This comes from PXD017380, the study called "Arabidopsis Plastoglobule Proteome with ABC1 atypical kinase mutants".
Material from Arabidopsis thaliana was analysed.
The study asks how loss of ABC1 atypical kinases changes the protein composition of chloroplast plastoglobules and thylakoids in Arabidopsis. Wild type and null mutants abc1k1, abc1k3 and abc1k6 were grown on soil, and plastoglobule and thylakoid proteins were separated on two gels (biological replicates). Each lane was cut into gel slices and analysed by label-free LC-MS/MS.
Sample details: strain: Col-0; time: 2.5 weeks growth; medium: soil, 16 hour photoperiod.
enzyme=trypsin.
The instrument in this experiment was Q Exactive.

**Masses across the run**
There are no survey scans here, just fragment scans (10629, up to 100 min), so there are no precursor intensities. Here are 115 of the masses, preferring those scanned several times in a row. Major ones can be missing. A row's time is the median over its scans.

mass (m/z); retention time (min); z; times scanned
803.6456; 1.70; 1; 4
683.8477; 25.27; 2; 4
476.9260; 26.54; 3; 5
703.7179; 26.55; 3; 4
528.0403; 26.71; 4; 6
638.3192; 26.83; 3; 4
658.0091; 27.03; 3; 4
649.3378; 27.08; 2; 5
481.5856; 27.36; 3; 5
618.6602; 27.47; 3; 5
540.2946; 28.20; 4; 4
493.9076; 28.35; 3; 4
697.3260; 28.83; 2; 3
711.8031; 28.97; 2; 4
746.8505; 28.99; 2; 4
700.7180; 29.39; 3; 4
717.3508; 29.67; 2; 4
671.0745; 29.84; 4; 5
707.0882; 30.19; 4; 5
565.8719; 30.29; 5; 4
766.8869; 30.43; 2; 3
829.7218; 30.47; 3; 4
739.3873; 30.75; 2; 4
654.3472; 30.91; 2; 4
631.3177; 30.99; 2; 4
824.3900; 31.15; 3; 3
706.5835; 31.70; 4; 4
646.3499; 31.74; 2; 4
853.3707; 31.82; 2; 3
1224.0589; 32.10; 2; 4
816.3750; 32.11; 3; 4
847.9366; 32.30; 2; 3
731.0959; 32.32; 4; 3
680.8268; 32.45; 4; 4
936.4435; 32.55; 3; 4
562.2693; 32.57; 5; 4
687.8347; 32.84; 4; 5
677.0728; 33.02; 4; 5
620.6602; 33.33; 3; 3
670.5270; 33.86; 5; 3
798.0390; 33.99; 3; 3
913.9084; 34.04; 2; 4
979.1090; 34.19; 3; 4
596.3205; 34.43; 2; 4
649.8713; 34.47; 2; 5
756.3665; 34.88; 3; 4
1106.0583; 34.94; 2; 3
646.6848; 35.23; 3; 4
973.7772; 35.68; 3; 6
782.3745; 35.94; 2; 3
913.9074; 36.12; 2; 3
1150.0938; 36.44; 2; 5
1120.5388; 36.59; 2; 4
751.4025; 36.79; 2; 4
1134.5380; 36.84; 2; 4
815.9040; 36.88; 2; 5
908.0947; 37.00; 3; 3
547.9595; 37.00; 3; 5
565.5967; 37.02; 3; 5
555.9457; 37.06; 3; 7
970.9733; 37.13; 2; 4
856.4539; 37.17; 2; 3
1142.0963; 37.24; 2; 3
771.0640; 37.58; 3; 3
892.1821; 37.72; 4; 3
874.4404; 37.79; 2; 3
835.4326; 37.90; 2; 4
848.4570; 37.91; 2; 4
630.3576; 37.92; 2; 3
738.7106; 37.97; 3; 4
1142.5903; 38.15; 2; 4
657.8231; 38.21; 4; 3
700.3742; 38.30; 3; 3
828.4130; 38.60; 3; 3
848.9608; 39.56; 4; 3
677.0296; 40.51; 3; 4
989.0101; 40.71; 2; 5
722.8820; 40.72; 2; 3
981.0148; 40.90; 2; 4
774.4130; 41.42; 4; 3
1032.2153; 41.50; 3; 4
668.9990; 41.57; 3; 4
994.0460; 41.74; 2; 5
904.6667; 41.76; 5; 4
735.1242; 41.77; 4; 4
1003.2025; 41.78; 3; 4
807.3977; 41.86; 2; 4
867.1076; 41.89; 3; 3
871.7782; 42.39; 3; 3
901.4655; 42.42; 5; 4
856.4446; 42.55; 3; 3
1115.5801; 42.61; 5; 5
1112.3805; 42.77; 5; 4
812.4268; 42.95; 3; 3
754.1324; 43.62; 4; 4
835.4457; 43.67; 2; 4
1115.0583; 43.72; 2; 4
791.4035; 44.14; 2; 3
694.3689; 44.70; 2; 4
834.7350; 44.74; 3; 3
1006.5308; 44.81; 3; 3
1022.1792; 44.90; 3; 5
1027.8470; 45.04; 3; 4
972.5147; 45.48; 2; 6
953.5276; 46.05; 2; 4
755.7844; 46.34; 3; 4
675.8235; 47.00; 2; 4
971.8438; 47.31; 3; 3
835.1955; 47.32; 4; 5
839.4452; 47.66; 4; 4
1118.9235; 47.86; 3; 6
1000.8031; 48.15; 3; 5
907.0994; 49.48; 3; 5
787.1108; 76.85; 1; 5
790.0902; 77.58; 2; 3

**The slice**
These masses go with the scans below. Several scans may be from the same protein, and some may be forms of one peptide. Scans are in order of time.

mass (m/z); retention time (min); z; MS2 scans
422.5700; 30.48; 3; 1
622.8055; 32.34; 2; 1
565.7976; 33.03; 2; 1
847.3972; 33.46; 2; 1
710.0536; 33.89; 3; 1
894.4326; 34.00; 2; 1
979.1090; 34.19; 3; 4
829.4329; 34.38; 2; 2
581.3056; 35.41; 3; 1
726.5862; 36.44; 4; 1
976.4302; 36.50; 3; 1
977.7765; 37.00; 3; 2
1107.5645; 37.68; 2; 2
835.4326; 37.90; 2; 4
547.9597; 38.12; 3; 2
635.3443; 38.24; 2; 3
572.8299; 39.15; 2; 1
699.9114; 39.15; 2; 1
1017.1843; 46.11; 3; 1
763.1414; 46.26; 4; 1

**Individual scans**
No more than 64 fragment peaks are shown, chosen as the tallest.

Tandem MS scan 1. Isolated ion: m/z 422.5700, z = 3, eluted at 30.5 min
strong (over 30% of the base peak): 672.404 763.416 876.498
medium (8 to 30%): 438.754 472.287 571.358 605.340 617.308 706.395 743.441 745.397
Interpreted peaks:
706.395,y5
763.416,y6 +G
876.498,y7 +L
438.754,y7^2
Shortlist:
  FELLGTC[Carbamidomethyl]K[Carbamidomethyl]IK (0.35)

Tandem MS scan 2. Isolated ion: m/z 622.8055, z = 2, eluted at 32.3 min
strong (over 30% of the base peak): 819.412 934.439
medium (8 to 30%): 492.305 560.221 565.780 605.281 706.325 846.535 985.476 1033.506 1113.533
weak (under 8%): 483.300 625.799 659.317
Interpreted peaks:
605.281,y5
706.325,y6 +T
819.412,y7 +L
934.439,y8 +D
1033.506,y9 +V
565.780,y10^2 +P
1113.533,y10-NH3
Shortlist:
  GGPVDLTDDLDK (0.99)

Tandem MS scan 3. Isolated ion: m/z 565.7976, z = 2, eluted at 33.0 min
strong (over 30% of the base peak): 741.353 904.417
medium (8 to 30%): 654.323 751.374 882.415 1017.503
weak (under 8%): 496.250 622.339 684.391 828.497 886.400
Interpreted peaks:
496.250,y4
654.323,y6 +SA
741.353,y7 +S
904.417,y8 +Y
1017.503,y9 +L
886.400,y8-H2O
Shortlist:
  LLYSSAFSSR (0.99)

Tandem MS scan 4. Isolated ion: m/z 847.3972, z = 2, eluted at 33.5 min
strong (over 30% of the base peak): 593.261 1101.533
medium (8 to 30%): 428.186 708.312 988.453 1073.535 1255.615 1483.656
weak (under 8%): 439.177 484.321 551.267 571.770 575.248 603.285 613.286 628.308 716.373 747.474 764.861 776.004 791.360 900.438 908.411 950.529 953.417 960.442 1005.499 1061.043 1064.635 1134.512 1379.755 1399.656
Interpreted peaks:
439.177,y4
593.261,y6 +PG
1134.512,y11
1483.656,y14 +DSF
716.373,b6
1101.533,b10
551.267,b10^2
1255.615,b12 +PG
628.308,b12^2
764.861,b15^2 +TGD
575.248,y6-H2O
1073.535,a10
603.285,internal PDSFR
Shortlist:
  LPDSFRPSSNPGTGDF (0.90)

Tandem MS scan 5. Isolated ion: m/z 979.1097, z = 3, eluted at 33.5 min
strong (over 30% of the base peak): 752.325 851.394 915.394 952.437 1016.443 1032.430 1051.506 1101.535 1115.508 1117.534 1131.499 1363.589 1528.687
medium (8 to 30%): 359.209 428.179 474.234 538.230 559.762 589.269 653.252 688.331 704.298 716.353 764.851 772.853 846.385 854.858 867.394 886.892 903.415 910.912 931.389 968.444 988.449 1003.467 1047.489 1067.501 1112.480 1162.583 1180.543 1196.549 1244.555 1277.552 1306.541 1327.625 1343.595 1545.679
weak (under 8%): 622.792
Interpreted peaks:
538.230,y4
653.252,y5 +D
752.325,y6 +V
915.394,y7 +Y
1016.443,y8 +T
1115.508,y9 +V
1244.555,y10 +E
1101.535,b10
772.853,b15^2
846.385,b16^2 +F
910.912,b17^2 +E
474.234,y4-CH4SO
688.331,y6-CH4SO
851.394,y7-CH4SO
952.437,y8-CH4SO
1051.506,y9-CH4SO
1327.625,y11-CH4SO
1545.679,y13-H2O
Shortlist:
  LPDSFRPSSNP[Oxidation]GTGDFEVTYVDDTM[Oxidation]R (0.35)

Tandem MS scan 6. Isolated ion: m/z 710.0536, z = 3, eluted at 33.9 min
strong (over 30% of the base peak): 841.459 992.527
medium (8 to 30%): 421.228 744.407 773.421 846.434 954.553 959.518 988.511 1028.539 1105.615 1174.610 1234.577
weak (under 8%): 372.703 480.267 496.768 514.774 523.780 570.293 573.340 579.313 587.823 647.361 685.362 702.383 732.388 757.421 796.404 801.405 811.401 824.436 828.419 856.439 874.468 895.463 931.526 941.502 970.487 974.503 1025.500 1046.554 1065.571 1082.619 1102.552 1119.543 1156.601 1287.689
Interpreted peaks:
647.361,y5
744.407,y6 +P
372.703,y6^2
841.459,y7 +P
421.228,y7^2
954.553,y8 +I
1082.619,y9 +Q
732.388,b7
846.434,b8 +N
959.518,b9 +L
480.267,b9^2
1046.554,b10 +S
523.780,b10^2
1174.610,b11 +Q
1287.689,b12 +I
824.436,y7-NH3
1065.571,y9-NH3
828.419,b8-H2O
941.502,b9-H2O
1028.539,b10-H2O
514.774,b10-H2O^2
1156.601,b11-H2O
931.526,a9
570.293,internal PPFDI
Shortlist:
  TTVK[Carbamidomethyl]TSGNLSQIPPFDIPR (0.30)
  [Carbamidomethyl]-TTVKTSGNLSQIPPFDIPR (0.05)

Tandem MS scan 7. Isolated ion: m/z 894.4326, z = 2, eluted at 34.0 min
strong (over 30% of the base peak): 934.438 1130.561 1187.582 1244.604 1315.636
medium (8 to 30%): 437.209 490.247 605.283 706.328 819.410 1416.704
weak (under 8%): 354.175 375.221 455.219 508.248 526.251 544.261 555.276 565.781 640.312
Relative to scan 2, this peptide measures about 543.25 Da heavier. Shared peaks include scan 2's y5, y6, y7, y8 and y10^2.
Interpreted peaks:
375.221,y3 +LDK
490.247,y4 +D
605.283,y5 +D
706.328,y6 +T
819.410,y7 +L
934.438,y8 +D
1130.561,y10 +PV
565.781,y10^2
1187.582,y11 +G
1244.604,y12 +G
1315.636,y13 +A
1416.704,y14 +T
544.261,b5
508.248,y9-H2O^2
455.219,b4-H2O
526.251,b5-H2O
Shortlist:
  ELETAGGPVDLTDDLDK (0.99)

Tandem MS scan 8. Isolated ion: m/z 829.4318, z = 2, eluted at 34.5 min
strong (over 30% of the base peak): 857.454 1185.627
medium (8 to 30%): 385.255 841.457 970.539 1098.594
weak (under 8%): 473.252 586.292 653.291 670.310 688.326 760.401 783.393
Interpreted peaks:
385.255,y3 +IPR
760.401,y6 +P[Oxidation]FD
857.454,y7 +P
970.539,y8 +I
1098.594,y9 +Q
1185.627,y10 +S
688.326,b7
670.310,b7-H2O
783.393,b8-H2O
586.292,internal PP[Oxidation]FDI
Shortlist:
  TSGNLSQIPP[Oxidation]FDIPR (0.30)

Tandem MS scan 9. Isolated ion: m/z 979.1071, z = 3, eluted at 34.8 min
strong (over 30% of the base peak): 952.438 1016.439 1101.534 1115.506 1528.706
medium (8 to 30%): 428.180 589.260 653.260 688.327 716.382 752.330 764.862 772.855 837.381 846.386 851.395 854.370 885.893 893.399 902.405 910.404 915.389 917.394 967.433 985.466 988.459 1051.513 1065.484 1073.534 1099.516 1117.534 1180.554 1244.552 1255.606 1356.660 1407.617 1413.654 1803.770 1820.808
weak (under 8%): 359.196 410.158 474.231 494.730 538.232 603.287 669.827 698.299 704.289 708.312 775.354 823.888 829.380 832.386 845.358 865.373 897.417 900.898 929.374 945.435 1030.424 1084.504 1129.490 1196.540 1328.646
Interpreted peaks: none made
Shortlist: none found

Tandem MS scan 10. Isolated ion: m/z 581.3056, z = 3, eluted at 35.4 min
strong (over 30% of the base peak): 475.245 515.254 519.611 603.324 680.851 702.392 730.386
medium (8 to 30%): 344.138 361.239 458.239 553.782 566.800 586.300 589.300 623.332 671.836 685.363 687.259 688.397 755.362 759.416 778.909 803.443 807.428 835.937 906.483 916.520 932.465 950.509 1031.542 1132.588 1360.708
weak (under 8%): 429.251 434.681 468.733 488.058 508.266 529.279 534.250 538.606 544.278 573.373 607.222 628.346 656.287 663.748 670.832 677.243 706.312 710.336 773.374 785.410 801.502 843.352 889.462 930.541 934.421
Interpreted peaks:
573.373,y5
688.397,y6 +D
916.520,y8 +DL
1031.542,y9 +D
1132.588,y10 +T
566.800,y10^2
623.332,y11^2 +L
1360.708,y12 +D
680.851,y12^2
730.386,y13^2 +V
778.909,y14^2 +P
519.611,y14^3
807.428,y15^2 +G
835.937,y16^2 +G
671.836,y12-H2O^2
Shortlist:
  AGGPVDLTDDLDKLQGK (0.99)

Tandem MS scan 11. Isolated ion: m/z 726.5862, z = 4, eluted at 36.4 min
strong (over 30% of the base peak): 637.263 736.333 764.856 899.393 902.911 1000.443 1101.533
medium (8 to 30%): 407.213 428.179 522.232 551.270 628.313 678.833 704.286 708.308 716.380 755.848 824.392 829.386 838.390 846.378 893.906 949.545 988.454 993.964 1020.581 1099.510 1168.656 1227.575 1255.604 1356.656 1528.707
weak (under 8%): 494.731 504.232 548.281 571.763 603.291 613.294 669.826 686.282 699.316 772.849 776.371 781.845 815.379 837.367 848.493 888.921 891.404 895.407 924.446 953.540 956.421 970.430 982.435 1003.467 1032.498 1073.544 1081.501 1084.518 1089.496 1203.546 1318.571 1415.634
Compared with scan 4, this peptide measures about 1209.54 Da heavier. The peaks in common include that scan's b6, b10, b10^2, b12, b12^2 and b15^2.
Interpreted peaks:
522.232,y4
637.263,y5 +D
736.333,y6 +V
899.393,y7 +Y
1000.443,y8 +T
1099.510,y9 +V
716.380,b6
1101.533,b10
551.270,b10^2
1255.604,b12 +PG
628.313,b12^2
1356.656,b13 +T
678.833,b13^2
1528.707,b15 +GD
764.856,b15^2
838.390,b16^2 +F
902.911,b17^2 +E
982.435,y8-H2O
1081.501,y9-H2O
669.826,b13-H2O^2
755.848,b15-H2O^2
829.386,b16-H2O^2
893.906,b17-H2O^2
993.964,b19-H2O^2
1073.544,a10
428.179,internal PGTGD
603.291,internal PDSFR
Shortlist:
  LPDSFRPSSNPGTGDFEVTYVDDTMR (0.99)

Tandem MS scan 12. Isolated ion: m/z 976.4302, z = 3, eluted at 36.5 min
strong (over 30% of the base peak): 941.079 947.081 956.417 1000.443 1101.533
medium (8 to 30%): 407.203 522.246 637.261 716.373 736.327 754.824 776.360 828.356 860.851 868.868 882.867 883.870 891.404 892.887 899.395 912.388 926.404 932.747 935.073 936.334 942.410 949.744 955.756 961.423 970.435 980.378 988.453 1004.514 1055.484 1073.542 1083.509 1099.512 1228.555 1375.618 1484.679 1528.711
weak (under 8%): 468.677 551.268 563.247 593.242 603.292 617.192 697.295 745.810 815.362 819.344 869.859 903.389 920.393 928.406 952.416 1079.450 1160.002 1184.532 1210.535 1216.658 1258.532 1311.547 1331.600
Interpreted peaks: none made
Shortlist: unidentified

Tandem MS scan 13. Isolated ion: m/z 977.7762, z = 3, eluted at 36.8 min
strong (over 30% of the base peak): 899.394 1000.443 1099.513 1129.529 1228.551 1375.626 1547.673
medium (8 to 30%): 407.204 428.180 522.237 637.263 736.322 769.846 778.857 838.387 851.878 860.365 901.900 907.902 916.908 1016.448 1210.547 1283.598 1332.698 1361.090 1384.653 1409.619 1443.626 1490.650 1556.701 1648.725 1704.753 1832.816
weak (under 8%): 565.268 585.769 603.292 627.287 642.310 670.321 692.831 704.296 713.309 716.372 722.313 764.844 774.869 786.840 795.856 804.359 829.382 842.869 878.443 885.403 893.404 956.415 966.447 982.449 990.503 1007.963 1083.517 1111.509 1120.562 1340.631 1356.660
Compared with scan 11, this peptide measures about 27.99 Da heavier. Shared peaks include scan 11's b6, y4, y5, y6, y7, y8 and y9. Shifted by that mass, divided by the ion's charge: scan 11's b10 to 1129.529, b10^2 to 565.268, b12 to 1283.598, b12^2 to 642.310, b13 to 1384.653.
Interpreted peaks:
407.204,y3 +TMR
522.237,y4 +D
637.263,y5 +D
736.322,y6 +V
899.394,y7 +Y
1000.443,y8 +T
1099.513,y9 +V
1228.551,y10 +E
1375.626,y11 +F
1490.650,y12 +D
1547.673,y13 +G
1648.725,y14 +T
901.900,y16^2 +PG
1016.448,y18^2 +S[Formyl]N
1361.090,y24^2
1409.619,y25^2 +P
716.372,b6
1129.529,b10
565.268,b10^2
1283.598,b12 +PG
642.310,b12^2
1384.653,b13 +T
692.831,b13^2
1556.701,b15 +GD
778.857,b15^2
1832.816,b17 +FE
916.908,b17^2
966.447,b18^2 +V
1210.547,y10-H2O
1111.509,b10-H2O
769.846,b15-H2O^2
907.902,b17-H2O^2
1007.963,b19-H2O^2
1356.660,a13
428.180,internal PGTGD
603.292,internal PDSFR
Shortlist:
  LPDSFRPSS[Formyl]NPGTGDFEVTYVDDTMR (0.50)
  LPDSFRPS[Formyl]SNPGTGDFEVTYVDDTMR (0.35)

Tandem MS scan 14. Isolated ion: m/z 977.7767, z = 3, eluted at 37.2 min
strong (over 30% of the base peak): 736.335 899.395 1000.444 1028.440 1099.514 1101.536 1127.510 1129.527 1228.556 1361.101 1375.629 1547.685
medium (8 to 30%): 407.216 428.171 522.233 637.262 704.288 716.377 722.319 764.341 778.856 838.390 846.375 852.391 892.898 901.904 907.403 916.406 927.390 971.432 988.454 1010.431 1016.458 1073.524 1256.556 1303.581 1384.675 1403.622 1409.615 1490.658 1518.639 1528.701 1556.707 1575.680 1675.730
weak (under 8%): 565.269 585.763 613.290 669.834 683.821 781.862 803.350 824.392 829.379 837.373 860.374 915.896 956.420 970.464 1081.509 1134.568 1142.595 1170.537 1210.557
Interpreted peaks:
522.233,y4
637.262,y5 +D
736.335,y6 +V
899.395,y7 +Y
1000.444,y8 +T
1099.514,y9 +V
1228.556,y10 +E
1375.629,y11 +F
1490.658,y12 +D
1547.685,y13 +G
901.904,y16^2 +PGT
1303.581,y23^2
1361.101,y24^2 +D
1409.615,y25^2 +P
716.377,b6
407.216,b7^2 +P
1129.527,b10 +S[Formyl]SN
565.269,b10^2
1384.675,b13 +PGT
1556.707,b15 +GD
778.856,b15^2
852.391,b16^2 +F
1081.509,y9-H2O
1210.557,y10-H2O
892.898,y16-H2O^2
683.821,b13-H2O^2
1101.536,a10
1528.701,a15
Shortlist:
  LPDSFRPS[Formyl]SNPGTGDFEVTYVDDTMR (0.40)
  LPDSFRPSS[Formyl]NPGTGDFEVTYVDDTMR (0.40)

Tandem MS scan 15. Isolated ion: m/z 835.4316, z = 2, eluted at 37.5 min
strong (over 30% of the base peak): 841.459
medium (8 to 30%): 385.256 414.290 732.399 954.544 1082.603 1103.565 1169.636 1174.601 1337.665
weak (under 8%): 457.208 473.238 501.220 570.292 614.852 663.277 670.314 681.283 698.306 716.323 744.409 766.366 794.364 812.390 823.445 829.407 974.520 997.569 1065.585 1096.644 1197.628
Interpreted peaks:
385.256,y3 +IPR
744.409,y6 +PFD
841.459,y7 +P
954.544,y8 +I
1082.603,y9 +Q
1197.628,y10 +S[Formyl]
473.238,b5
716.323,b7 +S[Formyl]Q
829.407,b8 +I
823.445,y7-H2O
1065.585,y9-NH3
698.306,b7-H2O
457.208,internal PPFD
570.292,internal PPFDI
Shortlist:
  TSGNLS[Formyl]QIPPFDIPR (0.30)

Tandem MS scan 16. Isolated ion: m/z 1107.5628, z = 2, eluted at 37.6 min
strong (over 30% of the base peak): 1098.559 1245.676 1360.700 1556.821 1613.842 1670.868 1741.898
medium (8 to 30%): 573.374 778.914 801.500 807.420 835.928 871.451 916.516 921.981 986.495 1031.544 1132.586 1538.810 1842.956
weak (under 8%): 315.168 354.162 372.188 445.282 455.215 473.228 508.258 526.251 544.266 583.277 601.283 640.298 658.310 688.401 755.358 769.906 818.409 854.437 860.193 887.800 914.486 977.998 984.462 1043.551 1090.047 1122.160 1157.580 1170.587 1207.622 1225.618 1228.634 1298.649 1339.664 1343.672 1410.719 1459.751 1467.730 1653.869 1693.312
Against scan 7, the neutral mass is about 426.26 Da heavier. Shared peaks include that scan's b5. Shifted by that mass: that scan's y4 to 916.516 (y8 here), y5 to 1031.544 (y9 here), y6 to 1132.586 (y10 here), y7 to 1245.676 (y11 here), y8 to 1360.700 (y12 here).
Interpreted peaks:
445.282,y4
573.374,y5 +K
688.401,y6 +D
916.516,y8 +DL
1031.544,y9 +D
1132.586,y10 +T
1245.676,y11 +L
1360.700,y12 +D
1459.751,y13 +V
1556.821,y14 +P
778.914,y14^2
1613.842,y15 +G
807.420,y15^2
1670.868,y16 +G
835.928,y16^2
1741.898,y17 +A
871.451,y17^2
1842.956,y18 +T
921.981,y18^2
986.495,y19^2 +E
473.228,b4
544.266,b5 +A
601.283,b6 +G
658.310,b7 +G
755.358,b8 +P
854.437,b9 +V
315.168,y3-NH3
1228.634,y11-NH3
1343.672,y12-NH3
1538.810,y14-H2O
769.906,y14-H2O^2
977.998,y19-NH3^2
354.162,b3-H2O
455.215,b4-H2O
526.251,b5-H2O
583.277,b6-H2O
640.298,b7-H2O
1098.559,p-H2O^2
Shortlist:
  ELETAGGPVDLTDDLDKLQGK (0.99)

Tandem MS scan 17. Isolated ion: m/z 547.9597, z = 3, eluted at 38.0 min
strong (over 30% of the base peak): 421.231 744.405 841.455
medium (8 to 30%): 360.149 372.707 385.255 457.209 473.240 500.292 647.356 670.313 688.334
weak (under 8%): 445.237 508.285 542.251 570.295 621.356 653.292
Interpreted peaks:
385.255,y3 +IPR
500.292,y4 +D
647.356,y5 +F
744.405,y6 +P
372.707,y6^2
841.455,y7 +P
421.231,y7^2
360.149,b4
473.240,b5 +L
688.334,b7 +SQ
542.251,b6-H2O
670.313,b7-H2O
457.209,internal PPFD
570.295,internal PPFDI
Shortlist:
  TSGNLSQIPPFDIPR (0.99)

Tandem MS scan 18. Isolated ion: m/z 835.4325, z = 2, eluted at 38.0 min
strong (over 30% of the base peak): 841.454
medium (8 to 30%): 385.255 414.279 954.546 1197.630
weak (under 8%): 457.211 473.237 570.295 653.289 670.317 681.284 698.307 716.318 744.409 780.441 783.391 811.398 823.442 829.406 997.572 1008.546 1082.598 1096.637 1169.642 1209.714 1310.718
Relative to scan 17, the neutral mass is about 27.99 Da heavier. The peaks in common include that scan's b5, y3, y6 and y7. Shifted by that mass: that scan's b7 to 716.318.
Interpreted peaks:
385.255,y3 +IPR
744.409,y6 +PFD
841.454,y7 +P
954.546,y8 +I
1082.598,y9 +Q
1197.630,y10 +S[Formyl]
1310.718,y11 +L
473.237,b5
716.318,b7 +S[Formyl]Q
829.406,b8 +I
823.442,y7-H2O
698.307,b7-H2O
811.398,b8-H2O
457.211,internal PPFD
570.295,internal PPFDI
Shortlist:
  TSGNLS[Formyl]QIPPFDIPR (0.90)

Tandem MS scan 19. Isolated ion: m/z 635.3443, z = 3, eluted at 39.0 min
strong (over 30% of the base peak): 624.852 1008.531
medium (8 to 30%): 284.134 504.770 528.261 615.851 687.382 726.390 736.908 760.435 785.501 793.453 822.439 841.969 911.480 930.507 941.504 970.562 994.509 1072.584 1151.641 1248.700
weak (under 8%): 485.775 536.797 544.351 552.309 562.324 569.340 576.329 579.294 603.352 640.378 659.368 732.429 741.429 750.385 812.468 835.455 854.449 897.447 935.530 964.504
Interpreted peaks:
569.340,y5
640.378,y6 +A
741.429,y7 +T
812.468,y8 +A
941.504,y9 +E
1151.641,y11 +PL
576.329,y11^2
1248.700,y12 +P
624.852,y12^2
552.309,y5-NH3
615.851,y12-H2O^2
528.261,internal PWPF
Shortlist:
  GAPWPFPPLEATATLAHK (0.90)

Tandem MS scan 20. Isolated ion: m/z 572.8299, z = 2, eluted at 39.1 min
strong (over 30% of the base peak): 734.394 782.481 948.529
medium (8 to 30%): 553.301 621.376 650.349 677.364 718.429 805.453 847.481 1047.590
Interpreted peaks:
677.364,y5
734.394,y6 +G
847.481,y7 +L
948.529,y8 +T
1047.590,y9 +V
Shortlist:
  PVTLGQVFQR (0.99)

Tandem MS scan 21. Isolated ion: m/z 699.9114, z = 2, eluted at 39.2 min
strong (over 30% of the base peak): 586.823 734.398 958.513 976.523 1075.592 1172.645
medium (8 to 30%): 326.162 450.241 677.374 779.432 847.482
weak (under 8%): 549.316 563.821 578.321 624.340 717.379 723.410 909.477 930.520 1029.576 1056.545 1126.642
Against scan 20, the neutral mass is about 254.16 Da heavier. Shared peaks include that scan's y5, y6 and y7.
Interpreted peaks:
549.316,y4
677.374,y5 +Q
734.398,y6 +G
847.482,y7 +L
976.523,y8 +T[Formyl]
1075.592,y9 +V
1172.645,y10 +P
586.823,y10^2
958.513,y8-H2O
624.340,internal PVT[Formyl]LGQ
Shortlist:
  LIPVT[Formyl]LGQVFQR (0.90)

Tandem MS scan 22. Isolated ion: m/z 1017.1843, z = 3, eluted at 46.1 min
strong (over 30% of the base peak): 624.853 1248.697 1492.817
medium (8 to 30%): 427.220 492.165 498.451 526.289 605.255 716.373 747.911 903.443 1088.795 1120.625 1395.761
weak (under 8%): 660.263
Interpreted peaks:
1248.697,y12
624.853,y12^2
1395.761,y13 +F
1492.817,y14 +P
492.165,b4
605.255,b5 +I
Shortlist:
  DFDNIAEVELGAPWPFPPLEATATLAHK (0.60)

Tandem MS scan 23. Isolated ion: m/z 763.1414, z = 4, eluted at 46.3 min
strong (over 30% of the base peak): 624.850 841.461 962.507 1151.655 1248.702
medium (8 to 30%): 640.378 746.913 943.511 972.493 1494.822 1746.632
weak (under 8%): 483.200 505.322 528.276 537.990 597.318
Compared with scan 19, the neutral mass is about 1145.53 Da heavier. Shared peaks include scan 19's y6, y11, y12 and y12^2.
Interpreted peaks:
640.378,y6
1151.655,y11
1248.702,y12 +P
624.850,y12^2
746.913,y14^2 +PF
943.511,y18-H2O^2
Shortlist:
  DFDNIAEVELGAPWPFPPLEATATLAHK (0.60)

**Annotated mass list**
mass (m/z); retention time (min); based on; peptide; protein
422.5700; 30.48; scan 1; FELLGTC[Carbamidomethyl]K[Carbamidomethyl]IK (only a guess); PAP6, if the peptide is right
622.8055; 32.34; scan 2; GGPVDLTDDLDK; PAP6
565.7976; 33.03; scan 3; LLYSSAFSSR; PAP6
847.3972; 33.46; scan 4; LPDSFRPSSNPGTGDF; PAP6
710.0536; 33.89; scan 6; TTVK[Carbamidomethyl]TSGNLSQIPPFDIPR (only a guess); PAP6, if the peptide is right
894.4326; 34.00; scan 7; ELETAGGPVDLTDDLDK; PAP6
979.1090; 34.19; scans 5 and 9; LPDSFRPSSNP[Oxidation]GTGDFEVTYVDDTM[Oxidation]R (only a guess); PAP6, if the peptide is right
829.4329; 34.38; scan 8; TSGNLSQIPP[Oxidation]FDIPR (only a guess); PAP6, if the peptide is right
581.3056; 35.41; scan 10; AGGPVDLTDDLDKLQGK; PAP6
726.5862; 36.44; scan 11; LPDSFRPSSNPGTGDFEVTYVDDTMR; PAP6
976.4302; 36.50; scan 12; unknown; -
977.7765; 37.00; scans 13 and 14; LPDSFRPSS[Formyl]NPGTGDFEVTYVDDTMR (site uncertain); PAP6
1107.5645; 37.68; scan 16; ELETAGGPVDLTDDLDKLQGK; PAP6
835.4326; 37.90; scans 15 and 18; TSGNLS[Formyl]QIPPFDIPR; PAP6
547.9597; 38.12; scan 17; TSGNLSQIPPFDIPR; PAP6
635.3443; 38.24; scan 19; GAPWPFPPLEATATLAHK; PAP6
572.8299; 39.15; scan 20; PVTLGQVFQR; PAP6
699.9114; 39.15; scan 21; LIPVT[Formyl]LGQVFQR; PAP6
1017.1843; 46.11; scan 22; DFDNIAEVELGAPWPFPPLEATATLAHK (uncertain); PAP6, if the peptide is right
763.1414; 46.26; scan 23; DFDNIAEVELGAPWPFPPLEATATLAHK (uncertain); PAP6, if the peptide is right

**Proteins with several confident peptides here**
- Scans 2, 3, 4, 7, 10, 11, 13, 16, 17, 18, 19, 20 and 21: 11 peptides of Plastid-lipid-associated protein 6, chloroplastic (PAP6, Q9LW57). These scans cover residues 118-138, 141-150, 164-175, 192-209 and 229-269 of its 284 residues. Scans 1, 5, 6, 8, 14, 15, 22 and 23 may belong here too.